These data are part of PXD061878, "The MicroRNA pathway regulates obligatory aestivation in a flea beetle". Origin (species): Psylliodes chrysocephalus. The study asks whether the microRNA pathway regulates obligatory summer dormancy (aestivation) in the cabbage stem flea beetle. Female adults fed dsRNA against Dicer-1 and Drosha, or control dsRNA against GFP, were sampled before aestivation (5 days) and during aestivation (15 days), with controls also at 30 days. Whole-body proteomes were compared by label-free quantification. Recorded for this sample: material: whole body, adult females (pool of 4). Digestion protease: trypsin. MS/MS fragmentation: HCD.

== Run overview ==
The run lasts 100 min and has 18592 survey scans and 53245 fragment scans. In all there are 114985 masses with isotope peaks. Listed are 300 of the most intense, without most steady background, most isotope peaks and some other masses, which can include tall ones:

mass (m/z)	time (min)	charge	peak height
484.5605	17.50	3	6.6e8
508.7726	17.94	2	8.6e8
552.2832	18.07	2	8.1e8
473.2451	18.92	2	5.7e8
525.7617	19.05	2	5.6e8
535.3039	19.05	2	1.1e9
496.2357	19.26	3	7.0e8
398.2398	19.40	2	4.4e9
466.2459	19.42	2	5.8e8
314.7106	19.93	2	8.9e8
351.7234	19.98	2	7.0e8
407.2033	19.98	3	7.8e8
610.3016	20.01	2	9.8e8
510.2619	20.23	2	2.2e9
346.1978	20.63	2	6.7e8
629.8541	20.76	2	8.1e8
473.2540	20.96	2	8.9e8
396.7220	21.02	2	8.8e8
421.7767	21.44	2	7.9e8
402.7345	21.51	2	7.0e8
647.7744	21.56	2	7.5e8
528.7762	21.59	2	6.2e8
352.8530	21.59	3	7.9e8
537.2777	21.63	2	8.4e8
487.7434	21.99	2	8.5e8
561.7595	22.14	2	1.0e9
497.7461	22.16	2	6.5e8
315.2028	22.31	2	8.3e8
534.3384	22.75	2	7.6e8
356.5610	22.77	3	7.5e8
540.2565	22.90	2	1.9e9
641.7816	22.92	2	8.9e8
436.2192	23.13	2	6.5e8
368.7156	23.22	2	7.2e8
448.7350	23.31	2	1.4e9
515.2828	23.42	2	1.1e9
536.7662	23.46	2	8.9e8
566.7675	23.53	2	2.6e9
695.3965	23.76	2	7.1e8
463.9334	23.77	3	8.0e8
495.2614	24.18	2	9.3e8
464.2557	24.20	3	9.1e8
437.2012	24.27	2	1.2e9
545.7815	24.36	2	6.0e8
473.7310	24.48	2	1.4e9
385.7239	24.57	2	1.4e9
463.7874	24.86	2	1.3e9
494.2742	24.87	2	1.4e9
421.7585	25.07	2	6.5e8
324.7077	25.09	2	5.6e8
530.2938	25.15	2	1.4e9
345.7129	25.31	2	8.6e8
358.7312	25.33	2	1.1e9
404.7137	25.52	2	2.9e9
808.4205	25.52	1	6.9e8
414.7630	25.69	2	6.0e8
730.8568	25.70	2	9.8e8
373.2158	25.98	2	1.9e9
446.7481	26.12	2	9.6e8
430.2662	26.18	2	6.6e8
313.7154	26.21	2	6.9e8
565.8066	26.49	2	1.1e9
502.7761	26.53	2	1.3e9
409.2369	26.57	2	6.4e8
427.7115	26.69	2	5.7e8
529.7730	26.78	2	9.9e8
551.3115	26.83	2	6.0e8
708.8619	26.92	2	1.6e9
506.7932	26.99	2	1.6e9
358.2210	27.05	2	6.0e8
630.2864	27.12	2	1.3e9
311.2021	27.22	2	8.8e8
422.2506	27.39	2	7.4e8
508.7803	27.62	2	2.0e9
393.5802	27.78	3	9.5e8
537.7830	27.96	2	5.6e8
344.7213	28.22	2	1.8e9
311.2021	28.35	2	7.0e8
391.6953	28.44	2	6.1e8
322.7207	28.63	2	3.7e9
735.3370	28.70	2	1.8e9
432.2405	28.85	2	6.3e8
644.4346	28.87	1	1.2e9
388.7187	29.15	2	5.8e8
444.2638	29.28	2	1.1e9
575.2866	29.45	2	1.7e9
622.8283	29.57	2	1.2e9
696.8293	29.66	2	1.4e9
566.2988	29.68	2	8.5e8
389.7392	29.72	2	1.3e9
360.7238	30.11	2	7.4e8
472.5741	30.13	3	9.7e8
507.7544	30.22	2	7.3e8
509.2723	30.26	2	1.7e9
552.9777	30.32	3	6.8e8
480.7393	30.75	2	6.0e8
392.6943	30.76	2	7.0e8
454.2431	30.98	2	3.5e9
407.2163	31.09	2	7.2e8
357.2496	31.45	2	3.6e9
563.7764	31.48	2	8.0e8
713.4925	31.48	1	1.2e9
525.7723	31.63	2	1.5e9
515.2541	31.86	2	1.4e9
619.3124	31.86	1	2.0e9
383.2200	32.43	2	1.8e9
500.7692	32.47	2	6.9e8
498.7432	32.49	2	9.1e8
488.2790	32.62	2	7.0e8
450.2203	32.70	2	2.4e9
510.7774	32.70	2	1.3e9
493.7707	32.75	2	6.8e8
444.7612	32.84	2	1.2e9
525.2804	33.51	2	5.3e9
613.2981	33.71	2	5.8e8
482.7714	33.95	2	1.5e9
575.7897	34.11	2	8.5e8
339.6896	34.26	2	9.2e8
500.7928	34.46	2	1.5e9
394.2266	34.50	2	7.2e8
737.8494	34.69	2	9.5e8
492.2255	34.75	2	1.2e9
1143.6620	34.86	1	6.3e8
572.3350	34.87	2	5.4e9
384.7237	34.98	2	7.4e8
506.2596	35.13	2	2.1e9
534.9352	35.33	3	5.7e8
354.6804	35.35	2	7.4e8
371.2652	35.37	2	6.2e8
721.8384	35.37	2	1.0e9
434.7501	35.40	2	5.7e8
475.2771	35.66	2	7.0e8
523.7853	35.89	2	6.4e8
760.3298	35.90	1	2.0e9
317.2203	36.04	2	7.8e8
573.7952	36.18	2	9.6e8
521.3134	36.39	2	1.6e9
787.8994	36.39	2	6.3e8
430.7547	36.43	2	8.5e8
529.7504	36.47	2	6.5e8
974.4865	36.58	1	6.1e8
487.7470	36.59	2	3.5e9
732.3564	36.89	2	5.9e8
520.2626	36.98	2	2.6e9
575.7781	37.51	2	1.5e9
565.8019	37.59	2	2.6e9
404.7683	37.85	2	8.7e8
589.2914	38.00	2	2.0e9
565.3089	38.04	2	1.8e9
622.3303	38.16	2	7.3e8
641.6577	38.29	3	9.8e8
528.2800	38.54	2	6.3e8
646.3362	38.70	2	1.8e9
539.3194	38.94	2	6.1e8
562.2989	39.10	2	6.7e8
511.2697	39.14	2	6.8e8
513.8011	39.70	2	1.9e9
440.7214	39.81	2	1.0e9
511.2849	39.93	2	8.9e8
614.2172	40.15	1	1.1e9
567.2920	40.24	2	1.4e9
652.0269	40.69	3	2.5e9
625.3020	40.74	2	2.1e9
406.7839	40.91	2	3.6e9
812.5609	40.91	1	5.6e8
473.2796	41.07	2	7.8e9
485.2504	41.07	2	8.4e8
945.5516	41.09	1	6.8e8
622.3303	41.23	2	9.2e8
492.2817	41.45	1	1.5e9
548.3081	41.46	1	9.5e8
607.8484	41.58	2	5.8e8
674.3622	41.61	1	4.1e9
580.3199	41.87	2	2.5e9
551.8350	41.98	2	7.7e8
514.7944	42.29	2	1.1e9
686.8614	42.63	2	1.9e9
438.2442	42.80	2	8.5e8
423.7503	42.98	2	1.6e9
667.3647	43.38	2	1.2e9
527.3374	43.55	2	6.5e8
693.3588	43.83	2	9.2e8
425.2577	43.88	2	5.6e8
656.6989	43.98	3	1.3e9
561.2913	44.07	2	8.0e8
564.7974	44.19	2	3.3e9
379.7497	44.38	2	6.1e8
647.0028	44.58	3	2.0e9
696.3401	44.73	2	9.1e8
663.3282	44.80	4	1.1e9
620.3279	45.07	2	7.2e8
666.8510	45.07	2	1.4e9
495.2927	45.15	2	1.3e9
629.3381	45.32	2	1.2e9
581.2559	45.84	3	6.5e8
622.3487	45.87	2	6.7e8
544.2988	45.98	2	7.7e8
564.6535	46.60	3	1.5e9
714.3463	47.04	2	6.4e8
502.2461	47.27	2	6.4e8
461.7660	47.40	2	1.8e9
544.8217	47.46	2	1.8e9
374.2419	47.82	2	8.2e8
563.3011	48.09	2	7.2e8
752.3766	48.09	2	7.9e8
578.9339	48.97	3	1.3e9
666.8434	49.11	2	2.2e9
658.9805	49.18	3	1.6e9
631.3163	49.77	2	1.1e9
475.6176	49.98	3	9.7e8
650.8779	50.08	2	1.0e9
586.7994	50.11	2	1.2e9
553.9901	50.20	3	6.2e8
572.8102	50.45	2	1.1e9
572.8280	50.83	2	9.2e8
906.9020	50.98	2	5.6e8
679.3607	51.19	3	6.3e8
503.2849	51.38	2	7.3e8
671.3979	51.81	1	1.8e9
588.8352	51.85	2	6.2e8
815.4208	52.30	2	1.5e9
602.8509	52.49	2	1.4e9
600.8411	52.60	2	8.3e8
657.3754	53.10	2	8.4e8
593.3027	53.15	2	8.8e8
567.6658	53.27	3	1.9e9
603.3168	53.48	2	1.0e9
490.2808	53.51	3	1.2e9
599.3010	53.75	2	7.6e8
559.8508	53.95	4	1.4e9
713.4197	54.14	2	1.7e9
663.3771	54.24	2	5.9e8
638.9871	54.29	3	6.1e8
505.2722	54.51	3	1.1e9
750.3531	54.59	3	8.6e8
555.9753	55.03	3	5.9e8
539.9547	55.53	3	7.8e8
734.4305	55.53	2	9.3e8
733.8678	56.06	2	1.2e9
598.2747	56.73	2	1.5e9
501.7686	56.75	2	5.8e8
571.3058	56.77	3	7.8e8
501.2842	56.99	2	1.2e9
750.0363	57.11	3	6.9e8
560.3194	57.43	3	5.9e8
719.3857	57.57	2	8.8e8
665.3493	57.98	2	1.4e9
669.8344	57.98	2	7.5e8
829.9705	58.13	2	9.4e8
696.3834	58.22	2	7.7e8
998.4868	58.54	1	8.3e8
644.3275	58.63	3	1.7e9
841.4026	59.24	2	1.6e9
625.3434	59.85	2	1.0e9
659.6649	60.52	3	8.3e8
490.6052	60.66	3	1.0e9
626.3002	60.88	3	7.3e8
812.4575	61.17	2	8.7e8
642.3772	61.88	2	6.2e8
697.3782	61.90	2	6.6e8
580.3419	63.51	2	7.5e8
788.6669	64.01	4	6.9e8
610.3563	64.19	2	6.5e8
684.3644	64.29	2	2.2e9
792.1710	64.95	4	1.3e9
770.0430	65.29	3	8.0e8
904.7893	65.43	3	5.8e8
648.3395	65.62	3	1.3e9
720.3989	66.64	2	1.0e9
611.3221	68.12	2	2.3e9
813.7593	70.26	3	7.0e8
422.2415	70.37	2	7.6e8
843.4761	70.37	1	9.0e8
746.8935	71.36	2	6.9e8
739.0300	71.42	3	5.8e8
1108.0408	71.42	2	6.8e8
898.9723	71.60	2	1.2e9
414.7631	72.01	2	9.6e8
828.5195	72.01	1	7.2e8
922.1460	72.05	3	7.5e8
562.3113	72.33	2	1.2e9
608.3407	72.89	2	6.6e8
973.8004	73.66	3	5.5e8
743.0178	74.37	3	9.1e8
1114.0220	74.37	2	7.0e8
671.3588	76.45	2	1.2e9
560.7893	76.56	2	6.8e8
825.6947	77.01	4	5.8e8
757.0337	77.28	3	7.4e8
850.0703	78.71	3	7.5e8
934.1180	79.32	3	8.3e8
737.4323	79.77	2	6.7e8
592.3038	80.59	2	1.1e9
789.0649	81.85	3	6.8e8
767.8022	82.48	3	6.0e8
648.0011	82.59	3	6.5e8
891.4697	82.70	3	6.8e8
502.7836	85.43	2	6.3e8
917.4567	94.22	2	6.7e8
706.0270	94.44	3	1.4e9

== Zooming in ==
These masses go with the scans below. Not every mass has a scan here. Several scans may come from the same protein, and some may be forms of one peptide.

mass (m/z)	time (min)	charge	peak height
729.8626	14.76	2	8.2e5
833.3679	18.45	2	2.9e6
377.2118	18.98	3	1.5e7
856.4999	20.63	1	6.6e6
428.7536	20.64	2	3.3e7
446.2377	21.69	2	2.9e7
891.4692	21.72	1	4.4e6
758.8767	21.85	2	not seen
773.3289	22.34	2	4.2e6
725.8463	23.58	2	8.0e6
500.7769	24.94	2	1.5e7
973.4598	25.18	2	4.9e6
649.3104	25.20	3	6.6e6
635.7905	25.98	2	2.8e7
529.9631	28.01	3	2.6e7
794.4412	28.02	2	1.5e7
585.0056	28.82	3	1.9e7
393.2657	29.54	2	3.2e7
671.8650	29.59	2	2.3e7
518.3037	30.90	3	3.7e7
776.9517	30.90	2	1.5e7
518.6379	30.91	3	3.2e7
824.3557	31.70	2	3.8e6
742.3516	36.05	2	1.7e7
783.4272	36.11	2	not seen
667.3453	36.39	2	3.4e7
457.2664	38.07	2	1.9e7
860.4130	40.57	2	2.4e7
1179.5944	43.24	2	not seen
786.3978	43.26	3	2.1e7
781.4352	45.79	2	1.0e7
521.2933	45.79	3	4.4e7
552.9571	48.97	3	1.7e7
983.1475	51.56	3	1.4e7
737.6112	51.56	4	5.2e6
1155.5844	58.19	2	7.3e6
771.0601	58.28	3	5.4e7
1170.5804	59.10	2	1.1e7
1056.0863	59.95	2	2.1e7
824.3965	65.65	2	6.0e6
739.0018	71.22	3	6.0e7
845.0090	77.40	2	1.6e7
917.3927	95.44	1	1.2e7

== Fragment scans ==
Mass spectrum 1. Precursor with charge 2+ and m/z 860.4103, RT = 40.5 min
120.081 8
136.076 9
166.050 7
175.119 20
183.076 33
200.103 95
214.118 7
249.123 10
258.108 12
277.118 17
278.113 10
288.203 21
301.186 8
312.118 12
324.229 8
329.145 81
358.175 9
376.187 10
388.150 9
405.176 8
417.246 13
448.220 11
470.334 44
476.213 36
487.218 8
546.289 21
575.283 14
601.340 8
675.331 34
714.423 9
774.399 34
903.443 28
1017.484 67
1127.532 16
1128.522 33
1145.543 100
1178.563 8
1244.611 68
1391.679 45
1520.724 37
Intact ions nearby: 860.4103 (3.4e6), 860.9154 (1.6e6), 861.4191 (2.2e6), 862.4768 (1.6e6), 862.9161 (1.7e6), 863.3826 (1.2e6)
Peptide call: AQEFVQNEVEEEIR
Confidence: 99%
Identified fragments: [(120.081, "F immonium"), (175.119, "y1"), (183.076, "b2-NH3"), (200.103, "b2"), (249.123, "int(EF-CO)"), (258.108, "int(QE)"), (277.118, "int(EF)"), (288.203, "y2"), (312.118, "b3-NH3"), (329.145, "b3"), (358.175, "int(EFV-H2O)"), (376.187, "int(EFV)"), (405.176, "int(QEF)"), (417.246, "y3"), (448.220, "a4"), (476.213, "b4"), (546.289, "y4"), (575.283, "b5"), (675.331, "y5"), (774.399, "y6"), (903.443, "y7"), (1017.484, "y8"), (1127.532, "y9-H2O"), (1128.522, "y9-NH3"), (1145.543, "y9"), (1244.611, "y10"), (1391.679, "y11"), (1520.724, "y12")]

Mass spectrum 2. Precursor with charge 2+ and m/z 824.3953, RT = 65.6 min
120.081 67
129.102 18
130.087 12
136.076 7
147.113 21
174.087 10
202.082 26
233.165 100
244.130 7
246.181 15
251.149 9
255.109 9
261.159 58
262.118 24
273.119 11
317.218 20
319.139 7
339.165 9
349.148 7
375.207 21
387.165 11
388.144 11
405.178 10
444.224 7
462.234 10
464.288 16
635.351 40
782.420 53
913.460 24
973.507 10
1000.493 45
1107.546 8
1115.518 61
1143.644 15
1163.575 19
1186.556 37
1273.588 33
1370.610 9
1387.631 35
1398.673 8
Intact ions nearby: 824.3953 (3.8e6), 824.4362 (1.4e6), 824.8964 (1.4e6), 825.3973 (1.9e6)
Peptide call: LFNSADSMFGNFAVK
Confidence: 99%
Identified fragments: [(120.081, "F immonium"), (129.102, "y1-H2O"), (130.087, "y1-NH3"), (147.113, "y1"), (174.087, "int(NS-CO)"), (202.082, "int(NS)"), (233.165, "a2"), (246.181, "y2"), (255.109, "int(NSA-H2O)"), (261.159, "b2"), (262.118, "int(FN)"), (273.119, "int(NSA)"), (317.218, "y3"), (319.139, "int(FGN)"), (349.148, "int(FNS)"), (375.207, "b3"), (388.144, "int(NSAD)"), (444.224, "b4-H2O"), (462.234, "b4"), (464.288, "y4"), (635.351, "y6"), (782.420, "y7"), (913.460, "y8"), (1000.493, "y9"), (1115.518, "y10"), (1186.556, "y11"), (1273.588, "y12"), (1370.610, "y13-NH3"), (1387.631, "y13")]

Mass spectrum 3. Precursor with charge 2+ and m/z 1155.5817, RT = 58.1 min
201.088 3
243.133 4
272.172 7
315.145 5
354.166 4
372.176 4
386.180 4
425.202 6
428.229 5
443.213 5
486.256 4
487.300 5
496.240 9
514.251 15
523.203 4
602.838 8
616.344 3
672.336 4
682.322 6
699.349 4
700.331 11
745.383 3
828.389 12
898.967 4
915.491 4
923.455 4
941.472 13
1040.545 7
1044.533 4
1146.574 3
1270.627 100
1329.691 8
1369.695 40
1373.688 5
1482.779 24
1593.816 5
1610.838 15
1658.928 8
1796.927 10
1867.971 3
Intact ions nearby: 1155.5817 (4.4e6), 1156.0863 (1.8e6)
Peptide call: ELEAAWQIVPEEAVEESKPR
Confidence: 99%
Identified fragments: [(201.088, "int(EA)"), (243.133, "b2"), (272.172, "y2"), (315.145, "int(WQ)"), (354.166, "b3-H2O"), (372.176, "b3"), (386.180, "int(AWQ)"), (425.202, "b4-H2O"), (428.229, "int(WQI)"), (443.213, "b4"), (486.256, "a5"), (487.300, "y4"), (496.240, "b5-H2O"), (514.251, "b5"), (616.344, "y5"), (672.336, "a6"), (682.322, "b6-H2O"), (700.331, "b6"), (745.383, "y6"), (828.389, "b7"), (898.967, "y15^2"), (915.491, "y8"), (923.455, "b8-H2O"), (941.472, "b8"), (1040.545, "b9"), (1044.533, "y9"), (1146.574, "p-H2O^2"), (1270.627, "y11"), (1369.695, "y12"), (1482.779, "y13"), (1593.816, "y14-NH3"), (1610.838, "y14"), (1796.927, "y15"), (1867.971, "y16")]

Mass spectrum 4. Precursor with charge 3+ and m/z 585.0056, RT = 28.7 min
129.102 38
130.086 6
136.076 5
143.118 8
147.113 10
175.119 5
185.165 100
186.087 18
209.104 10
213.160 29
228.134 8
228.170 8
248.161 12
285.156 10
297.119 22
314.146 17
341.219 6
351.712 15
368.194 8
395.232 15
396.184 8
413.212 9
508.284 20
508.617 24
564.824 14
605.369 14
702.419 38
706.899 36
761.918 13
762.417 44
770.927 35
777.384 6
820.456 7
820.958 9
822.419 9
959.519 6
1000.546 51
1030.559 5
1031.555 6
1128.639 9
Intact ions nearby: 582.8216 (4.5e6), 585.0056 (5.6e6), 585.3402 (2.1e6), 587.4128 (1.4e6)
Peptide call: LVQGQVKPSNPPIFTK
Confidence: 99%
Identified fragments: [(129.102, "y1-H2O"), (130.086, "y1-NH3"), (147.113, "y1"), (185.165, "a2"), (186.087, "int(QG)"), (213.160, "b2"), (228.134, "int(VQ)"), (228.170, "int(VK)"), (248.161, "y2"), (285.156, "int(VQG)"), (314.146, "int(QGQ)"), (341.219, "b3"), (351.712, "y6^2"), (395.232, "y3"), (413.212, "int(VQGQ)"), (508.284, "b5-H2O"), (564.824, "y10^2"), (605.369, "y5"), (702.419, "y6"), (706.899, "y13^2"), (761.918, "y14-H2O^2"), (762.417, "y14-NH3^2"), (770.927, "y14^2"), (820.456, "y15^2"), (820.958, "y15^2 isotope"), (1000.546, "y9"), (1128.639, "y10")]

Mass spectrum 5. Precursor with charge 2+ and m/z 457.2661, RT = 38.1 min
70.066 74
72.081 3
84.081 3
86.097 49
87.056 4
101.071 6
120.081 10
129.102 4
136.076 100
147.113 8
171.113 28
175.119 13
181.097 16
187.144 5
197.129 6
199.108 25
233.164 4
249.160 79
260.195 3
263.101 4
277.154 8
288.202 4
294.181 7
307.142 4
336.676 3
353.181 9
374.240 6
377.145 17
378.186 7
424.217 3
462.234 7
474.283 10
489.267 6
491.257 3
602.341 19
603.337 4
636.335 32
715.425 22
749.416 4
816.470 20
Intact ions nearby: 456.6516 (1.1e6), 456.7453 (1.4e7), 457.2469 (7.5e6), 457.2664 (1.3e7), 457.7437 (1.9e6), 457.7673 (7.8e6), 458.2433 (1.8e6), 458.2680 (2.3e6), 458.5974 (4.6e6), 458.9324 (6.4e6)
Peptide call: PTIQWLR
Confidence: 99%
Identified fragments: [(70.066, "P immonium"), (86.097, "L/I immonium"), (101.071, "Q immonium"), (171.113, "a2"), (175.119, "y1"), (181.097, "b2-H2O"), (199.108, "b2"), (288.202, "y2"), (294.181, "b3-H2O"), (474.283, "y3"), (602.341, "y4"), (715.425, "y5"), (816.470, "y6")]

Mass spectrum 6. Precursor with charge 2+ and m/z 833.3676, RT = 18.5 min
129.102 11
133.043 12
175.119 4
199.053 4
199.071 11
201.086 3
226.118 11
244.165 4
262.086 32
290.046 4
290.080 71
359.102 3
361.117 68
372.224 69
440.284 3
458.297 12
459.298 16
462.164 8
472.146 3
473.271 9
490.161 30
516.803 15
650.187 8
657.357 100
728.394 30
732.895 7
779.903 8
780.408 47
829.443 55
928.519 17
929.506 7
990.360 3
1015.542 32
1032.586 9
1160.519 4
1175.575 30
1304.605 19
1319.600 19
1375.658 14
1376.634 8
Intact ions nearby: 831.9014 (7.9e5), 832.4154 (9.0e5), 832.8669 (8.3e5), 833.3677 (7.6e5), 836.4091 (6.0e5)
Peptide call: C[+57.0215]EAEC[+57.0215]SVTAPSTPQK picked at isotope +1
Confidence: 99%
Identified fragments: [(129.102, "y1-H2O"), (133.043, "a1"), (201.086, "int(EA)"), (226.118, "int(PQ)"), (262.086, "a2"), (290.080, "b2"), (361.117, "b3"), (372.224, "y3"), (462.164, "a4"), (472.146, "b4-H2O"), (473.271, "y4"), (490.161, "b4"), (650.187, "b5"), (657.357, "y6"), (728.394, "y7"), (829.443, "y8"), (990.360, "b9-H2O"), (1015.542, "y10"), (1175.575, "y11"), (1304.605, "y12"), (1375.658, "y13")]

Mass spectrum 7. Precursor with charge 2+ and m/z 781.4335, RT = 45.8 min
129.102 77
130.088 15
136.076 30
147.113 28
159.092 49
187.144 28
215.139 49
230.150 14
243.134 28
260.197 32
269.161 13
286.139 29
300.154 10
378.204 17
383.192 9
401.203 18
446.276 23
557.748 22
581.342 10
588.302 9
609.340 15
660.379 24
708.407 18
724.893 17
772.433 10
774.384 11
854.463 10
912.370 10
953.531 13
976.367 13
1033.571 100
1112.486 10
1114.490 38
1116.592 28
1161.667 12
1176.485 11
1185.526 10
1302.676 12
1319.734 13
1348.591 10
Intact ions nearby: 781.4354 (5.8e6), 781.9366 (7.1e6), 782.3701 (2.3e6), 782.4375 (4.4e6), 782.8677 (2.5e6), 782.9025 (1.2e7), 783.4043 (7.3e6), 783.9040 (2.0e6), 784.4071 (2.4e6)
Peptide call: IEGTKPIDVYWLK
Confidence: 99%
Identified fragments: [(129.102, "y1-H2O"), (130.088, "y1-NH3"), (136.076, "Y immonium"), (147.113, "y1"), (159.092, "W immonium"), (215.139, "a2"), (230.150, "int(TK)"), (243.134, "b2"), (260.197, "y2"), (300.154, "b3"), (383.192, "b4-H2O"), (401.203, "b4"), (446.276, "y3"), (581.342, "y9^2"), (588.302, "int(PIDVY)"), (609.340, "y4"), (708.407, "y5"), (724.893, "y12^2"), (772.433, "p-H2O^2"), (774.384, "int(PIDVYW)"), (854.463, "b8"), (953.531, "b9"), (1033.571, "y8"), (1116.592, "b10"), (1161.667, "y9"), (1302.676, "b11"), (1319.734, "y11")]

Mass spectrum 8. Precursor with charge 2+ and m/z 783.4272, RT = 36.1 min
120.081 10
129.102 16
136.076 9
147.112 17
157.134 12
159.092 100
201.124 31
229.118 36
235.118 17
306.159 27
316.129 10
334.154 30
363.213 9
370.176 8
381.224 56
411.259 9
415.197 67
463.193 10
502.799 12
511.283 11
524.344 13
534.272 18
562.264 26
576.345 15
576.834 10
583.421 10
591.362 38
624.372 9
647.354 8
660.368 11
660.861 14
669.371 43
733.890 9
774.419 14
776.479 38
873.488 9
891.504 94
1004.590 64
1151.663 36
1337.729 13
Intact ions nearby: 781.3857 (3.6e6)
Peptide call: VEWFLN[+0.9840]GKPLPHK
Confidence: 99%
Identified fragments: [(120.081, "F immonium"), (129.102, "y1-H2O"), (147.112, "y1"), (159.092, "W immonium"), (201.124, "a2"), (229.118, "b2"), (235.118, "int(PH)"), (306.159, "int(WF-CO)"), (316.129, "int(EW)"), (334.154, "int(WF)"), (363.213, "y3-H2O"), (381.224, "y3"), (415.197, "b3"), (502.799, "y9^2"), (534.272, "a4"), (562.264, "b4"), (591.362, "y5"), (660.861, "y11-NH3^2"), (669.371, "y11^2"), (733.890, "y12^2"), (774.419, "p-H2O^2"), (776.479, "y7"), (891.504, "y8"), (1004.590, "y9"), (1151.663, "y10"), (1337.729, "y11")]

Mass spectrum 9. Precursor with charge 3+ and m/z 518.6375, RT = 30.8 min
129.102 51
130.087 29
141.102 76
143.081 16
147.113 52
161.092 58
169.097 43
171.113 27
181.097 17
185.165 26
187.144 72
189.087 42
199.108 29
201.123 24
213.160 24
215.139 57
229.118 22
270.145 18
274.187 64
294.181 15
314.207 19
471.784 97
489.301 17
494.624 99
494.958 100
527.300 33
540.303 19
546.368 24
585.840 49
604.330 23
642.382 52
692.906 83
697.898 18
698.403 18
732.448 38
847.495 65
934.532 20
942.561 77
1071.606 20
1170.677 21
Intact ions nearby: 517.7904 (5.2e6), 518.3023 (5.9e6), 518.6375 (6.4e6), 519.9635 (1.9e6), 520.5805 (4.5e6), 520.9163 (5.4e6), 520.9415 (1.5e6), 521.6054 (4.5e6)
Peptide call: APTIVEPLKDQTIK picked at isotope +1
Confidence: 99%
Identified fragments: [(129.102, "y1-H2O"), (130.087, "y1-NH3"), (141.102, "a2"), (147.113, "y1"), (169.097, "b2"), (171.113, "int(PT-CO)"), (181.097, "int(PT-H2O)"), (185.165, "int(IV-CO)"), (187.144, "int(TI-CO)"), (199.108, "int(PT)"), (201.123, "int(VE-CO)"), (213.160, "int(IV)"), (215.139, "int(TI)"), (229.118, "int(VE)"), (270.145, "b3"), (314.207, "int(TIV)"), (471.784, "y8^2"), (489.301, "y4"), (494.624, "y13^3"), (494.958, "y13^3 isotope"), (527.300, "y9-H2O^2"), (540.303, "int(PTIVE)"), (585.840, "y10^2"), (604.330, "y5"), (642.382, "y11^2"), (692.906, "y12^2"), (942.561, "y8"), (1071.606, "y9"), (1170.677, "y10")]

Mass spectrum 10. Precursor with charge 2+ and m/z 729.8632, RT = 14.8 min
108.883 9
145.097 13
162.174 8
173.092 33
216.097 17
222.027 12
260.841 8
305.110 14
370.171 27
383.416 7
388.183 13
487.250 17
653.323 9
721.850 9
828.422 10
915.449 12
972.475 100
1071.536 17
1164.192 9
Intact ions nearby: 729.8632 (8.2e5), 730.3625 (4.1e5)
Peptide call: TATNVGSGTGSHLEK
Confidence: 90%
Identified fragments: [(145.097, "a2"), (173.092, "b2"), (216.097, "int(TN)"), (370.171, "b4-H2O"), (388.183, "b4"), (487.250, "b5"), (653.323, "y6-NH3"), (828.422, "y8"), (915.449, "y9"), (972.475, "y10"), (1071.536, "y11")]

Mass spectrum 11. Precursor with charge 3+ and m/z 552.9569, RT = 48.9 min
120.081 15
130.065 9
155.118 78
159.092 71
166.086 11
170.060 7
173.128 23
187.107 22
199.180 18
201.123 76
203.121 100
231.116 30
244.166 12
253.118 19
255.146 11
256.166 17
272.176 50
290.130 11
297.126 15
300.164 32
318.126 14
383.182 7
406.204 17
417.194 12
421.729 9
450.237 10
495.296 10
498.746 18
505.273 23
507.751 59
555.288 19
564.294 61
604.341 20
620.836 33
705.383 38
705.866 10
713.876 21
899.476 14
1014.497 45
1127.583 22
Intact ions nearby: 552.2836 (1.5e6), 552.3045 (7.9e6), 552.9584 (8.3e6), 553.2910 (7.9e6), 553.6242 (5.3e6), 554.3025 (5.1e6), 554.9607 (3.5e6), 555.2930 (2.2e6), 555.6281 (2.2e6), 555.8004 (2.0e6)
Peptide call: VMWLIN[+0.9840]GHTVVSGSR
Confidence: 99%
Identified fragments: [(159.092, "W immonium"), (173.128, "int(TV-CO)"), (187.107, "int(VS)"), (201.123, "int(TV)"), (203.121, "a2"), (231.116, "b2"), (290.130, "int(MW-CO)"), (318.126, "int(MW)"), (406.204, "y4"), (417.194, "b3"), (421.729, "y8^2"), (450.237, "y9^2"), (498.746, "y10-H2O^2"), (505.273, "y5"), (507.751, "y10^2"), (555.288, "y11-H2O^2"), (564.294, "y11^2"), (604.341, "y6"), (620.836, "y12^2"), (705.383, "y7"), (713.876, "y13^2"), (899.476, "y9"), (1014.497, "y10"), (1127.583, "y11")]

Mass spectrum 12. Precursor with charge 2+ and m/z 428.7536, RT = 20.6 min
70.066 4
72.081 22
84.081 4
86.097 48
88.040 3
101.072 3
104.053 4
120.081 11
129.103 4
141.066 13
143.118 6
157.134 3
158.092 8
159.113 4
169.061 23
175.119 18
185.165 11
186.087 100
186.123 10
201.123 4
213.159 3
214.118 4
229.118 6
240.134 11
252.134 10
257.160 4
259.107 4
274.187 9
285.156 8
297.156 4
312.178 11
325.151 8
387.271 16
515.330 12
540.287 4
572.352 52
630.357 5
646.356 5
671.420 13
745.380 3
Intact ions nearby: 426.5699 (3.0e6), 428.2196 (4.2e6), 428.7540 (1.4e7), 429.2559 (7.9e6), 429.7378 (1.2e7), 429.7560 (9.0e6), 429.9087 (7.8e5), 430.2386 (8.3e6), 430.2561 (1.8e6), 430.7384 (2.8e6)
Peptide call: ANVGQLVR
Confidence: 99%
Identified fragments: [(72.081, "V immonium"), (86.097, "L/I immonium"), (101.072, "Q immonium"), (158.092, "a2"), (169.061, "b2-NH3"), (175.119, "y1"), (185.165, "int(LV-CO)"), (186.087, "b2"), (186.123, "int(NV-CO)"), (213.159, "int(LV)"), (214.118, "int(NV)"), (257.160, "a3"), (274.187, "y2"), (285.156, "b3"), (325.151, "b4-NH3"), (387.271, "y3"), (515.330, "y4"), (572.352, "y5"), (671.420, "y6")]

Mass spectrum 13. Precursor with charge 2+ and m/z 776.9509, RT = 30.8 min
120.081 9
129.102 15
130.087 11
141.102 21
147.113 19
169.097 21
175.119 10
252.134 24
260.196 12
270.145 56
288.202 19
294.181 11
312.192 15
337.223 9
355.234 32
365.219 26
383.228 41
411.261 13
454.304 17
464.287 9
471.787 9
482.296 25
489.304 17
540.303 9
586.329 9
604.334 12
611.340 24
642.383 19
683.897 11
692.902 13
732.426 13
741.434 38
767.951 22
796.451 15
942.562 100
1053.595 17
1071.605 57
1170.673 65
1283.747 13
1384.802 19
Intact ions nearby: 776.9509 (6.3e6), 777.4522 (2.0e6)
Peptide call: APTIVEPLKDQTIK
Confidence: 99%
Identified fragments: [(129.102, "y1-H2O"), (130.087, "y1-NH3"), (141.102, "a2"), (147.113, "y1"), (169.097, "b2"), (252.134, "b3-H2O"), (260.196, "y2"), (270.145, "b3"), (294.181, "int(PTI-H2O)"), (312.192, "int(PTI)"), (355.234, "a4"), (365.219, "b4-H2O"), (383.228, "b4"), (411.261, "int(PTIV)"), (454.304, "a5"), (464.287, "b5-H2O"), (471.787, "y8^2"), (482.296, "b5"), (489.304, "y4"), (540.303, "int(PTIVE)"), (604.334, "y5"), (611.340, "b6"), (642.383, "y11^2"), (683.897, "y12-H2O^2"), (692.902, "y12^2"), (732.426, "y6"), (741.434, "y13^2"), (767.951, "p-H2O^2"), (942.562, "y8"), (1053.595, "y9-H2O"), (1071.605, "y9"), (1170.673, "y10"), (1283.747, "y11"), (1384.802, "y12")]

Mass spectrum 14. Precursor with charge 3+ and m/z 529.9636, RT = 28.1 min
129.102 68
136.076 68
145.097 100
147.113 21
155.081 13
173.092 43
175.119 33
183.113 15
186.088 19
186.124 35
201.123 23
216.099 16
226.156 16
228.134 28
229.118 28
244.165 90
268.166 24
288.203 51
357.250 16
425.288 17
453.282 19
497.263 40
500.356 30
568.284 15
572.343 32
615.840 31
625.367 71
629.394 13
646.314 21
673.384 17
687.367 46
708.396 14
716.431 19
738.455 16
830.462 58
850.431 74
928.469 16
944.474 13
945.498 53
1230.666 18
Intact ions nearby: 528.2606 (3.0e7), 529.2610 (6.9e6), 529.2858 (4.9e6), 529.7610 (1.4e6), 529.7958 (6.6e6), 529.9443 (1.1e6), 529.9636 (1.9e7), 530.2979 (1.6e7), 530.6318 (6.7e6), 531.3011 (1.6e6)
Peptide call: TAGKPGIIYDSQLPK
Confidence: 99%
Identified fragments: [(129.102, "y1-H2O"), (136.076, "Y immonium"), (145.097, "a2"), (147.113, "y1"), (155.081, "b2-H2O"), (173.092, "b2"), (186.124, "int(GK)"), (216.099, "int(SQ)"), (226.156, "y2-H2O"), (228.134, "b5^2"), (244.165, "y2"), (268.166, "int(PGI)"), (357.250, "y3"), (572.343, "y5"), (615.840, "y11^2"), (625.367, "b7"), (687.367, "y6"), (708.396, "y13^2"), (738.455, "b8"), (850.431, "y7"), (945.498, "y8-H2O"), (1230.666, "y11")]

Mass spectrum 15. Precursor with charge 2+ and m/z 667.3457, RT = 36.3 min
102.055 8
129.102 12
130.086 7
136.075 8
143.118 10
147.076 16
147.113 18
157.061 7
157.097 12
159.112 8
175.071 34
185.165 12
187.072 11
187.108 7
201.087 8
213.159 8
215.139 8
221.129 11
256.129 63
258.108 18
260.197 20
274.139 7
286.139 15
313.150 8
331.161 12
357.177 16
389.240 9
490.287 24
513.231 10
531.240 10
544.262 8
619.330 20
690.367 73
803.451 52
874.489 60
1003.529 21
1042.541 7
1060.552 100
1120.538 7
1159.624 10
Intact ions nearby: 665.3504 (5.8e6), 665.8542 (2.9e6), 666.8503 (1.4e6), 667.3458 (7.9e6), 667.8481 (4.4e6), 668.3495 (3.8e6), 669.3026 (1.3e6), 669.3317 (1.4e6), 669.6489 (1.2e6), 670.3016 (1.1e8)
Peptide call: SSVGEAIAETELK
Confidence: 99%
Identified fragments: [(102.055, "E immonium"), (129.102, "y1-H2O"), (130.086, "y1-NH3"), (147.076, "a2"), (147.113, "y1"), (157.061, "b2-H2O"), (157.097, "int(VG)"), (159.112, "int(SV-CO)"), (175.071, "b2"), (187.072, "int(GE)"), (187.108, "int(SV)"), (201.087, "int(EA)"), (256.129, "b3-H2O"), (258.108, "int(GEA)"), (260.197, "y2"), (274.139, "b3"), (286.139, "int(VGE)"), (313.150, "b4-H2O"), (331.161, "b4"), (357.177, "int(VGEA)"), (389.240, "y3"), (490.287, "y4"), (513.231, "b6-H2O"), (531.240, "b6"), (619.330, "y5"), (690.367, "y6"), (803.451, "y7"), (874.489, "y8"), (1003.529, "y9"), (1042.541, "y10-H2O"), (1060.552, "y10"), (1159.624, "y11")]

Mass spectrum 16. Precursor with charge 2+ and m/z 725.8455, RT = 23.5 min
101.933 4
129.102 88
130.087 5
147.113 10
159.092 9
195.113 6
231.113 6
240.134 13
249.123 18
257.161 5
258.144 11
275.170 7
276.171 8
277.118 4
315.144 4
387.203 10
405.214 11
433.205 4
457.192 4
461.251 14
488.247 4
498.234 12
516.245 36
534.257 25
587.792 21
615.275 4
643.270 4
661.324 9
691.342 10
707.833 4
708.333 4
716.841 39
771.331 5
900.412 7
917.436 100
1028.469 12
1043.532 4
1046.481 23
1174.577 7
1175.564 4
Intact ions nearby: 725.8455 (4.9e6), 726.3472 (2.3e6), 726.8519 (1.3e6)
Peptide call: EFKEPETEWQK
Confidence: 99%
Identified fragments: [(129.102, "y1-H2O"), (130.087, "y1-NH3"), (147.113, "y1"), (159.092, "W immonium"), (249.123, "a2"), (257.161, "y2-H2O"), (258.144, "y2-NH3"), (275.170, "y2"), (276.171, "int(FK)"), (277.118, "b2"), (315.144, "int(WQ)"), (387.203, "b3-H2O"), (405.214, "b3"), (457.192, "int(EPET)"), (461.251, "y3"), (516.245, "b4-H2O"), (534.257, "b4"), (587.792, "y9^2"), (643.270, "int(PETEW)"), (661.324, "y10^2"), (691.342, "y5"), (716.841, "p-H2O^2"), (771.331, "int(PETEWQ)"), (900.412, "y7-NH3"), (917.436, "y7"), (1028.469, "y8-H2O"), (1046.481, "y8"), (1174.577, "y9")]

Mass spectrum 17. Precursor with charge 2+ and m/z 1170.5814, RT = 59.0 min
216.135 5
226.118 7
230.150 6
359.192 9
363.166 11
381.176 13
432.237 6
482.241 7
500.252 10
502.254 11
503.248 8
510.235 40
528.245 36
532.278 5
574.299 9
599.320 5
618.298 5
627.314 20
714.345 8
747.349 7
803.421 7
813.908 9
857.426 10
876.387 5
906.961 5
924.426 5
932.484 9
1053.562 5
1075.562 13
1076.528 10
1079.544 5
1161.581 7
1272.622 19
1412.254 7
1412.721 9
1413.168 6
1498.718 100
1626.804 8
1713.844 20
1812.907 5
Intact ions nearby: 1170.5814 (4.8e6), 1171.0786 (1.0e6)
Peptide call: [-17.0265]-QAPTFVSKPEPVTVEEGEWAR
Confidence: 99%
Identified fragments: [(216.135, "int(SK)"), (363.166, "b4-H2O"), (381.176, "b4"), (432.237, "y3"), (500.252, "a5"), (510.235, "b5-H2O"), (528.245, "b5"), (532.278, "int(PTFVS)"), (574.299, "b11-H2O^2"), (599.320, "a6"), (618.298, "y5"), (627.314, "b6"), (714.345, "b7"), (747.349, "y6"), (813.908, "y14^2"), (857.426, "y15^2"), (876.387, "y7"), (906.961, "y16^2"), (1079.544, "y19^2"), (1161.581, "p-H2O^2"), (1272.622, "y11"), (1498.718, "y13"), (1626.804, "y14"), (1713.844, "y15"), (1812.907, "y16")]

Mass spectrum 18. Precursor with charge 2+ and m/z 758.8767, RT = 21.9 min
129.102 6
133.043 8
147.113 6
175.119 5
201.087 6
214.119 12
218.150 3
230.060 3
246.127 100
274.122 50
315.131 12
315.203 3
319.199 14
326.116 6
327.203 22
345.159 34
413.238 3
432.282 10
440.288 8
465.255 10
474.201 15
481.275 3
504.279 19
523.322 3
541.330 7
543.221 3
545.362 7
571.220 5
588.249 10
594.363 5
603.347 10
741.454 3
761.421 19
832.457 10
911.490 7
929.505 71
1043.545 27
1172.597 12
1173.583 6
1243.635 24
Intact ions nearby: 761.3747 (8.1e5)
Peptide call: C[+57.0215]IAENPAGTVGTQAK
Confidence: 99%
Identified fragments: [(129.102, "y1-H2O"), (133.043, "a1"), (147.113, "y1"), (201.087, "int(AE)"), (218.150, "y2"), (246.127, "a2"), (274.122, "b2"), (315.131, "int(AEN)"), (345.159, "b3"), (465.255, "y10^2"), (474.201, "b4"), (504.279, "y5"), (571.220, "b5-NH3"), (588.249, "b5"), (603.347, "y6"), (761.421, "y8"), (832.457, "y9"), (911.490, "y10-H2O"), (929.505, "y10"), (1043.545, "y11"), (1172.597, "y12"), (1243.635, "y13")]

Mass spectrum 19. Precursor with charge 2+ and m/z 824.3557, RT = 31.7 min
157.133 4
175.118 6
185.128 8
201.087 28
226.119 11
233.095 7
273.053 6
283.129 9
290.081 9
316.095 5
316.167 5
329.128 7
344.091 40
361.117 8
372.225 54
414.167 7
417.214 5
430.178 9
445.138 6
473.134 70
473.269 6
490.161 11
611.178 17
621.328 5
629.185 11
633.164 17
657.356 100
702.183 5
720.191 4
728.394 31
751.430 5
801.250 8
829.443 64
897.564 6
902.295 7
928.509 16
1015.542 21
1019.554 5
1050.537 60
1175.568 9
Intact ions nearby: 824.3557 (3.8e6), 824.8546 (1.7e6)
Peptide call: C[+39.9949]EAEC[+57.0215]SVTAPSTPQK
Confidence: 75%
Other contenders: anything else (prob. 25%)
Identified fragments: [(201.087, "int(EA)"), (226.119, "int(PQ)"), (273.053, "b2"), (290.081, "int(EC[+57.0215])"), (316.095, "a3"), (344.091, "b3"), (361.117, "int(AEC[+57.0215])"), (372.225, "y3"), (445.138, "a4"), (473.134, "b4"), (473.269, "y4"), (490.161, "int(EAEC[+57.0215])"), (633.164, "b5"), (657.356, "y6"), (702.183, "b6-H2O"), (720.191, "b6"), (728.394, "y7"), (801.250, "b7-H2O"), (829.443, "y8"), (902.295, "b8-H2O"), (928.509, "y9"), (1015.542, "y10"), (1175.568, "y11")]

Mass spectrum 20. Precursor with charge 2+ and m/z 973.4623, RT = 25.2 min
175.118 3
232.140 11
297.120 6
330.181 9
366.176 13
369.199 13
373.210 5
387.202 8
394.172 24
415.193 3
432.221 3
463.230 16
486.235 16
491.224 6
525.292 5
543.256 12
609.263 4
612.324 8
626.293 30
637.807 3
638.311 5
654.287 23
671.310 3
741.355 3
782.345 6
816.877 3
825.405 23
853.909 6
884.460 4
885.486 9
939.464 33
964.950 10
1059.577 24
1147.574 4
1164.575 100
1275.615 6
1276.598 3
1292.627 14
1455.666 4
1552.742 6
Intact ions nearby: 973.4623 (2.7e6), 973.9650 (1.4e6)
Peptide call: [-17.0265]-QQGPPYQPQPTESGVHGR
Confidence: 99%
Identified fragments: [(175.118, "y1"), (232.140, "y2"), (297.120, "b3"), (366.176, "a4"), (369.199, "y3"), (394.172, "b4"), (463.230, "a5"), (486.235, "int(PPYQ)"), (491.224, "b5"), (525.292, "y5"), (612.324, "y6"), (626.293, "a6"), (637.807, "y12-H2O^2"), (638.311, "y12-NH3^2"), (654.287, "b6"), (741.355, "y7"), (782.345, "b7"), (825.405, "y15^2"), (853.909, "y16^2"), (939.464, "y9"), (964.950, "p-NH3^2"), (1164.575, "y11"), (1275.615, "y12-NH3"), (1292.627, "y12"), (1552.742, "y14")]

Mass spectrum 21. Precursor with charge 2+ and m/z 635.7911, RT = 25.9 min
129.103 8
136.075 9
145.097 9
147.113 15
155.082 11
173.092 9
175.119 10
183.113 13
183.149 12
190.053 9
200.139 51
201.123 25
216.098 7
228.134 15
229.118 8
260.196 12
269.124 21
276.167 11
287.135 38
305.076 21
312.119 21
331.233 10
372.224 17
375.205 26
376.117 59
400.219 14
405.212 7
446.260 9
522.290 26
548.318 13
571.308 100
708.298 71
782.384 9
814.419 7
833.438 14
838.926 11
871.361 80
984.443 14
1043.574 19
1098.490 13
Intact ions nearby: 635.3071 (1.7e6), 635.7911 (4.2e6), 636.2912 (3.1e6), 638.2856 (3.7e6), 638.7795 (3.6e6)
Peptide call: ATNLYGMDETR
Confidence: 99%
Identified fragments: [(136.075, "Y immonium"), (145.097, "a2"), (155.082, "b2-H2O"), (173.092, "b2"), (175.119, "y1"), (269.124, "b3-H2O"), (276.167, "y2"), (287.135, "b3"), (372.224, "a4"), (376.117, "int(MDE)"), (400.219, "b4"), (405.212, "y3"), (708.298, "y6"), (871.361, "y7"), (984.443, "y8"), (1098.490, "y9")]

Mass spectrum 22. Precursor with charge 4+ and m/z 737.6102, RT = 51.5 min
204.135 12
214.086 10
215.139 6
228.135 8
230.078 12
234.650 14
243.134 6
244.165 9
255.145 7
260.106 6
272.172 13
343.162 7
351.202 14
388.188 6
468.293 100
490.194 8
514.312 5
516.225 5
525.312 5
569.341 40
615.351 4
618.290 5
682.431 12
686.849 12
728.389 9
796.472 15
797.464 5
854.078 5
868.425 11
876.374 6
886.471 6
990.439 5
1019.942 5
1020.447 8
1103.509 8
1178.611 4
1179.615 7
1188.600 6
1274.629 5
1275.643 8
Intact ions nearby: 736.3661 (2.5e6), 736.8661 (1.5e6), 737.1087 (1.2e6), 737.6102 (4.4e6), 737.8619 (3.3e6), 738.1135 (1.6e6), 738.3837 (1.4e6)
Peptide call: GMAQQYEQNLEEKPNYDINLTPVPR
Confidence: 90%
Identified fragments: [(215.139, "int(LT)"), (228.135, "int(NL)"), (234.650, "y4^2"), (243.134, "int(LE)"), (255.145, "y2-NH3"), (260.106, "b3"), (272.172, "y2"), (343.162, "int(DIN)"), (468.293, "y4"), (490.194, "int(PNYD)"), (516.225, "b5"), (569.341, "y5"), (682.431, "y6"), (796.472, "y7"), (1019.942, "b17^2"), (1020.447, "b17^2 isotope")]

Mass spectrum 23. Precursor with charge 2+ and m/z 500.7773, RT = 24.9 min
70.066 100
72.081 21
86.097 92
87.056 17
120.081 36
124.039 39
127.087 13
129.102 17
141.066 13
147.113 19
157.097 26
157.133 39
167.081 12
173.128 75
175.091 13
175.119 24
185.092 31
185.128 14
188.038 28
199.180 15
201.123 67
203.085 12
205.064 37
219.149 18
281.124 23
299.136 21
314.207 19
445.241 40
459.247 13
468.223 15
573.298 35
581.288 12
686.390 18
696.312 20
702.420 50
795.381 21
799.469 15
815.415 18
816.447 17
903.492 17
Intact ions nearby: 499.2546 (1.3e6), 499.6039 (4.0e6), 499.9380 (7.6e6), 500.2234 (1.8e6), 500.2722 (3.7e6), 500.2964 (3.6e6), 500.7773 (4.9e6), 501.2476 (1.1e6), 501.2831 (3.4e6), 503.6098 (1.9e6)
Peptide call: PSNPPIFTK
Confidence: 95%
Identified fragments: [(70.066, "P immonium"), (86.097, "L/I immonium"), (87.056, "N immonium"), (120.081, "F immonium"), (129.102, "y1-H2O"), (147.113, "y1"), (157.097, "a2"), (167.081, "b2-H2O"), (185.092, "b2"), (281.124, "b3-H2O"), (299.136, "b3"), (702.420, "y6"), (903.492, "y8")]

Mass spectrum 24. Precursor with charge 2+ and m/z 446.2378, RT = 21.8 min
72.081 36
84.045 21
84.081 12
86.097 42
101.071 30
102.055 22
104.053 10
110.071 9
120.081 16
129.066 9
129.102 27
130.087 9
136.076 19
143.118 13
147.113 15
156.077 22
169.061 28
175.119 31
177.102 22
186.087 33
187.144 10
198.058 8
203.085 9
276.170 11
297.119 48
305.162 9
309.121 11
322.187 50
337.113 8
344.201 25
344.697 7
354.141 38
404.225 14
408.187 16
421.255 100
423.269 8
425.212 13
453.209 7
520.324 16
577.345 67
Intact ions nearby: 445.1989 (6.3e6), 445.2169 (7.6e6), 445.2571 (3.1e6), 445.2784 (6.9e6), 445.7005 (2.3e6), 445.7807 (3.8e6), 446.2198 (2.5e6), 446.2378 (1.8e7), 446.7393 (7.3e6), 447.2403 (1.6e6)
Peptide call: EGQGVVFR
Confidence: 99%
Identified fragments: [(72.081, "V immonium"), (84.045, "E-H2O immonium"), (101.071, "Q immonium"), (102.055, "a1"), (120.081, "F immonium"), (169.061, "b2-H2O"), (175.119, "y1"), (186.087, "int(GQ)"), (297.119, "b3-H2O"), (305.162, "y2-NH3"), (322.187, "y2"), (354.141, "b4-H2O"), (404.225, "y3-NH3"), (421.255, "y3"), (453.209, "b5-H2O"), (520.324, "y4"), (577.345, "y5")]

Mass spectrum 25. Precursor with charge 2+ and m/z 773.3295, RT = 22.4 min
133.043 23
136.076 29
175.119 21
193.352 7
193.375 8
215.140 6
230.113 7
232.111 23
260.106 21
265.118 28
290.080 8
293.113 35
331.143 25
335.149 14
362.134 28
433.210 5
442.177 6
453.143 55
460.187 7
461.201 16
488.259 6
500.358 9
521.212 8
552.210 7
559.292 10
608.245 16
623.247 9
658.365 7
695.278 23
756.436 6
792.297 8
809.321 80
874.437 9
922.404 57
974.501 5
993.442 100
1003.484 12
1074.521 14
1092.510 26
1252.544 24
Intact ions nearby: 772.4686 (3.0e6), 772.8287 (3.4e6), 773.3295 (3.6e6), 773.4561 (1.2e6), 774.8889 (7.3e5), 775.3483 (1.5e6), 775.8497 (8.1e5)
Peptide call: YEC[+57.0215]VAINSSGEC[+57.0215]R picked at isotope +1
Confidence: 99%
Identified fragments: [(133.043, "C(cam) immonium"), (136.076, "Y immonium"), (175.119, "y1"), (232.111, "int(C[+57.0215]V-CO)"), (260.106, "int(C[+57.0215]V)"), (265.118, "a2"), (290.080, "int(EC[+57.0215])"), (293.113, "b2"), (331.143, "int(C[+57.0215]VA)"), (335.149, "y2"), (453.143, "b3"), (460.187, "int(EC[+57.0215]VA)"), (521.212, "y4"), (552.210, "b4"), (608.245, "y5"), (623.247, "b5"), (695.278, "y6"), (792.297, "y7-NH3"), (809.321, "y7"), (922.404, "y8"), (993.442, "y9"), (1092.510, "y10"), (1252.544, "y11")]

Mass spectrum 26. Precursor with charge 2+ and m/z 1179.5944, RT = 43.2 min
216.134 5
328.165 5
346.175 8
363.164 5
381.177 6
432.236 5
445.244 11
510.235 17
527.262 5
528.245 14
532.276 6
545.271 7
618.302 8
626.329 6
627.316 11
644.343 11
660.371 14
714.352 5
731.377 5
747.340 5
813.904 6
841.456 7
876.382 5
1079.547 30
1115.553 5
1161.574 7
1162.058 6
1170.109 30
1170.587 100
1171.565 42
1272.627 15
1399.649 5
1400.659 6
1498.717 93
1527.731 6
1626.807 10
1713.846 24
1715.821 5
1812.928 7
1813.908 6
Peptide call: QAPTFVSKPEPVTVEEGEWAR picked at isotope +1
Confidence: 99%
Identified fragments: [(216.134, "int(SK)"), (328.165, "int(PTF-H2O)"), (346.175, "int(PTF)"), (381.177, "b4-NH3"), (432.236, "y3"), (445.244, "int(PTFV)"), (527.262, "b5-H2O"), (528.245, "b5-NH3"), (532.276, "int(PTFVS)"), (545.271, "b5"), (618.302, "y5"), (626.329, "b6-H2O"), (627.316, "b6-NH3"), (644.343, "b6"), (660.371, "int(PTFVSK)"), (714.352, "b7-NH3"), (731.377, "b7"), (747.340, "y6"), (813.904, "y14^2"), (841.456, "b8-H2O"), (876.382, "y7"), (1079.547, "y19^2"), (1170.109, "p-H2O^2"), (1170.587, "p-NH3^2"), (1272.627, "y11"), (1498.717, "y13"), (1626.807, "y14"), (1713.846, "y15"), (1812.928, "y16")]

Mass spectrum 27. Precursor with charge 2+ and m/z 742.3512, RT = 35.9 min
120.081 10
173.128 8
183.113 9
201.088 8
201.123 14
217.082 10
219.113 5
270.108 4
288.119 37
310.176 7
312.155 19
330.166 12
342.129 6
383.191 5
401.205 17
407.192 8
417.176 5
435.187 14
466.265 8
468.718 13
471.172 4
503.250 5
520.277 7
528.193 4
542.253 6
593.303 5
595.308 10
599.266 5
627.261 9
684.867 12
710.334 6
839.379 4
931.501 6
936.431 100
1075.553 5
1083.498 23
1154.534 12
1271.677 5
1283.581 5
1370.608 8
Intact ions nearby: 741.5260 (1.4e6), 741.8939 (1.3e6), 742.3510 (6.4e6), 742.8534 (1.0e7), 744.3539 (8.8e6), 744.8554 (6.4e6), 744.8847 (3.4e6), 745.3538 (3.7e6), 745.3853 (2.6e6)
Peptide call: ISEAFPEDEGVYK
Confidence: 99%
Identified fragments: [(120.081, "F immonium"), (173.128, "a2"), (183.113, "b2-H2O"), (201.088, "int(EA)"), (201.123, "b2"), (217.082, "int(SE)"), (219.113, "int(AF)"), (270.108, "int(SEA-H2O)"), (288.119, "int(SEA)"), (310.176, "y2"), (312.155, "b3-H2O"), (330.166, "b3"), (342.129, "int(PED)"), (383.191, "b4-H2O"), (401.205, "b4"), (435.187, "int(SEAF)"), (466.265, "y4"), (468.718, "y8^2"), (471.172, "int(PEDE)"), (528.193, "int(PEDEG)"), (542.253, "y9^2"), (595.308, "y5"), (627.261, "int(PEDEGV)"), (710.334, "y6"), (839.379, "y7"), (936.431, "y8"), (1083.498, "y9"), (1154.534, "y10"), (1283.581, "y11"), (1370.608, "y12")]

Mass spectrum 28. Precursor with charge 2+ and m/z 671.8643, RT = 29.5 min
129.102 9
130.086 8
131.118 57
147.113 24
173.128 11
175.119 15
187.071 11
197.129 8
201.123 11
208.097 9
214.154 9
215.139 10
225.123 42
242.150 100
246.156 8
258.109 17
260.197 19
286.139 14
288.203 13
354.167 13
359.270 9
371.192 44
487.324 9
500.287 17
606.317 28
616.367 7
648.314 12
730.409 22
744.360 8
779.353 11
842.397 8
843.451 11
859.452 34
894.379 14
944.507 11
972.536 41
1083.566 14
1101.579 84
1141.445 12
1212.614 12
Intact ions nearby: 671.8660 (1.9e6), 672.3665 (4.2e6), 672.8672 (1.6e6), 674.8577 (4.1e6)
Peptide call: LQELENEQVIK
Confidence: 99%
Identified fragments: [(129.102, "y1-H2O"), (130.086, "y1-NH3"), (147.113, "y1"), (214.154, "a2"), (225.123, "b2-NH3"), (242.150, "b2"), (258.109, "int(QE)"), (260.197, "y2"), (354.167, "b3-NH3"), (371.192, "b3"), (487.324, "y4"), (606.317, "y10-H2O^2"), (616.367, "y5"), (730.409, "y6"), (859.452, "y7"), (972.536, "y8"), (1083.566, "y9-H2O"), (1101.579, "y9"), (1212.614, "y10-NH3")]

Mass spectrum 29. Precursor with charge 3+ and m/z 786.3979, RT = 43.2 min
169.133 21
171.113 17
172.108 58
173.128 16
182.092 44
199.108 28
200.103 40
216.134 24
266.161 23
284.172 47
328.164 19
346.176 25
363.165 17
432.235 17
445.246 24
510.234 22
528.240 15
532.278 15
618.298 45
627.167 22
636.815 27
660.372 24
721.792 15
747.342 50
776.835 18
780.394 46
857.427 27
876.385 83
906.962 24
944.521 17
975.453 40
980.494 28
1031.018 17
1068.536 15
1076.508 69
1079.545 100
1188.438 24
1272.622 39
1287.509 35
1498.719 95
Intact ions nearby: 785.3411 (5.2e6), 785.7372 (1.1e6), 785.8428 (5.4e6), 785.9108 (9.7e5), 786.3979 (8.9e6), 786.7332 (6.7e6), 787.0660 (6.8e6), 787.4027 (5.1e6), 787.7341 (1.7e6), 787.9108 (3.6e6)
Compared with scan 17, the neutral mass is about 17.02 Da heavier. Recurring here: that scan's y5, y6, y7, y11, y13, y15^2, y16^2 and y19^2.
Peptide call: QAPTFVSKPEPVTVEEGEWAR
Confidence: 99%
Identified fragments: [(171.113, "int(PT-CO)"), (172.108, "a2"), (182.092, "b2-H2O"), (199.108, "int(PT)"), (200.103, "b2"), (216.134, "int(SK)"), (328.164, "int(PTF-H2O)"), (346.176, "int(PTF)"), (432.235, "y3"), (445.246, "int(PTFV)"), (528.240, "b5-NH3"), (532.278, "int(PTFVS)"), (618.298, "y5"), (636.815, "y11^2"), (660.372, "int(PTFVSK)"), (747.342, "y6"), (780.394, "p-H2O^3"), (857.427, "y15^2"), (876.385, "y7"), (906.962, "y16^2"), (975.453, "y8"), (980.494, "y17^2"), (1031.018, "y18^2"), (1068.536, "b10-NH3"), (1076.508, "y9"), (1079.545, "y19^2"), (1272.622, "y11"), (1498.719, "y13")]

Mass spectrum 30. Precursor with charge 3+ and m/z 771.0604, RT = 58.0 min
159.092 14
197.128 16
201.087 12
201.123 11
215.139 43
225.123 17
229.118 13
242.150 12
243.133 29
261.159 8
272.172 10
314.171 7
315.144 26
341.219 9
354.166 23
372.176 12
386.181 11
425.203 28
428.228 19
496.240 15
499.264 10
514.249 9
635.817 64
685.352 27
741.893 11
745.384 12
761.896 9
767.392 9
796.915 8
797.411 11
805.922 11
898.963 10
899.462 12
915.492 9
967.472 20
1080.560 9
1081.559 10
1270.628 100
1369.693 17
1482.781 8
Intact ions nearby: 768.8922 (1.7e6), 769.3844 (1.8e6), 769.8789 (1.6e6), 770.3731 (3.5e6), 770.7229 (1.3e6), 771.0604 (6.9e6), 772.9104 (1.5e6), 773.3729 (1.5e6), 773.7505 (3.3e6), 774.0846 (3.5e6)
Peptide call: ELEAAWQIVPEEAVEESKPR picked at isotope +1
Confidence: 99%
Identified fragments: [(159.092, "W immonium"), (197.128, "int(VP)"), (201.087, "int(EA)"), (201.123, "int(VE-CO)"), (215.139, "a2"), (225.123, "b2-H2O"), (229.118, "int(VE)"), (242.150, "int(QI)"), (243.133, "b2"), (272.172, "y2"), (314.171, "int(LEA)"), (315.144, "int(WQ)"), (341.219, "int(QIV)"), (354.166, "b3-H2O"), (372.176, "b3"), (386.181, "int(AWQ)"), (425.203, "b4-H2O"), (428.228, "int(WQI)"), (496.240, "b5-H2O"), (499.264, "int(AWQI)"), (514.249, "b5"), (635.817, "y11^2"), (685.352, "y12^2"), (741.893, "y13^2"), (745.384, "y6"), (796.915, "y14-H2O^2"), (797.411, "y14-NH3^2"), (805.922, "y14^2"), (898.963, "y15^2"), (899.462, "y15^2 isotope"), (915.492, "y8"), (1270.628, "y11"), (1369.693, "y12"), (1482.781, "y13")]

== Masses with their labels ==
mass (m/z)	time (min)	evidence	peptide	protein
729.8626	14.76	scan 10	TATNVGSGTGSHLEK	Uncharacterized protein (A0A9P0G9I3)
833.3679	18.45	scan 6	C[+57.0215]EAEC[+57.0215]SVTAPSTPQK picked at isotope +1	Titin (A0A9P0D1M7)
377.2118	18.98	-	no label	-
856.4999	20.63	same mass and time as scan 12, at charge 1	ANVGQLVR	Titin (A0A9P0D1M7)
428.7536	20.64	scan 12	ANVGQLVR	Titin (A0A9P0D1M7)
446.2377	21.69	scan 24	EGQGVVFR	Titin (A0A9P0D1M7)
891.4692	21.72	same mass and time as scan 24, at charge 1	EGQGVVFR	Titin (A0A9P0D1M7)
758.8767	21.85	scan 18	C[+57.0215]IAENPAGTVGTQAK	Titin (A0A9P0D1M7)
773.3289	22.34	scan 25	YEC[+57.0215]VAINSSGEC[+57.0215]R picked at isotope +1	Titin (A0A9P0D1M7)
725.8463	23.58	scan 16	EFKEPETEWQK	Titin (A0A9P0D1M7)
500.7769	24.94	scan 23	PSNPPIFTK	Titin (A0A9P0D1M7)
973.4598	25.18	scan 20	[-17.0265]-QQGPPYQPQPTESGVHGR	Titin (A0A9P0D1M7)
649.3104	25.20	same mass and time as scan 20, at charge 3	[-17.0265]-QQGPPYQPQPTESGVHGR	Titin (A0A9P0D1M7)
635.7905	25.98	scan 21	ATNLYGMDETR	Titin (A0A9P0D1M7)
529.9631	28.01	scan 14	TAGKPGIIYDSQLPK	Titin (A0A9P0D1M7)
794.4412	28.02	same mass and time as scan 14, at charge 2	TAGKPGIIYDSQLPK	Titin (A0A9P0D1M7)
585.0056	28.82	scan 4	LVQGQVKPSNPPIFTK	Titin (A0A9P0D1M7)
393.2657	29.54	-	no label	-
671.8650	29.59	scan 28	LQELENEQVIK	Titin (A0A9P0D1M7)
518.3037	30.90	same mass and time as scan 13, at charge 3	APTIVEPLKDQTIK	Titin (A0A9P0D1M7)
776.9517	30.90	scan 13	APTIVEPLKDQTIK	Titin (A0A9P0D1M7)
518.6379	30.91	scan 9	APTIVEPLKDQTIK picked at isotope +1	Titin (A0A9P0D1M7)
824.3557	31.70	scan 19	C[+39.9949]EAEC[+57.0215]SVTAPSTPQK (uncertain)	Titin (A0A9P0D1M7), if the peptide is right
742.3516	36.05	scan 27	ISEAFPEDEGVYK	Titin (A0A9P0D1M7)
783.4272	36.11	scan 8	VEWFLN[+0.9840]GKPLPHK	Titin (A0A9P0D1M7)
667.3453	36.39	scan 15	SSVGEAIAETELK	Titin (A0A9P0D1M7)
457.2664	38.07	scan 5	PTIQWLR	Titin (A0A9P0D1M7)
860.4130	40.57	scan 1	AQEFVQNEVEEEIR	Titin (A0A9P0D1M7)
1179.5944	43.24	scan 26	QAPTFVSKPEPVTVEEGEWAR picked at isotope +1	Titin (A0A9P0D1M7)
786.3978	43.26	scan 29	QAPTFVSKPEPVTVEEGEWAR	Titin (A0A9P0D1M7)
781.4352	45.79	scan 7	IEGTKPIDVYWLK	Titin (A0A9P0D1M7)
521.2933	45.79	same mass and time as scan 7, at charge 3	IEGTKPIDVYWLK	Titin (A0A9P0D1M7)
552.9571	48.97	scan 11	VMWLIN[+0.9840]GHTVVSGSR	Titin (A0A9P0D1M7)
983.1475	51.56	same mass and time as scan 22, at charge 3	GMAQQYEQNLEEKPNYDINLTPVPR	Titin (A0A9P0D1M7)
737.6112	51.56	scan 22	GMAQQYEQNLEEKPNYDINLTPVPR	Titin (A0A9P0D1M7)
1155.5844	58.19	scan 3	ELEAAWQIVPEEAVEESKPR	Titin (A0A9P0D1M7)
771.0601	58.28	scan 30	ELEAAWQIVPEEAVEESKPR picked at isotope +1	Titin (A0A9P0D1M7)
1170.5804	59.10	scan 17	[-17.0265]-QAPTFVSKPEPVTVEEGEWAR	Titin (A0A9P0D1M7)
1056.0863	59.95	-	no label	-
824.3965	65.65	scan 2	LFNSADSMFGNFAVK	Uncharacterized protein (A0A9P0G9I3)
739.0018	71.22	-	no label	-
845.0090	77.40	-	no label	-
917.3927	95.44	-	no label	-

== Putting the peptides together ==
- Scans 1, 3, 4, 5, 6, 7, 8, 9, 11, 12, 13, 14, 15, 16, 17, 18, 20, 21, 22, 23, 24, 25, 26, 27, 28, 29 and 30: 23 peptides of Titin (PSYICH_LOCUS13344, A0A9P0D1M7). These scans cover residues 3968-3980, 4011-4021, 4026-4040, 4050-4090, 4103-4117, 4147-4159, 4222-4232, 4246-4256, 4282-4306, 4330-4361, 4403-4418, 4528-4535, 4540-4552, 4587-4614, 4626-4647, 4686-4713 and 4754-4760 of its 4818 residues. Scan 19 may belong here too.
- Scans 2 and 10: 2 peptides of Uncharacterized protein (PSYICH_LOCUS6086, A0A9P0G9I3). These scans cover residues 221-235 and 573-587 of its 592 residues.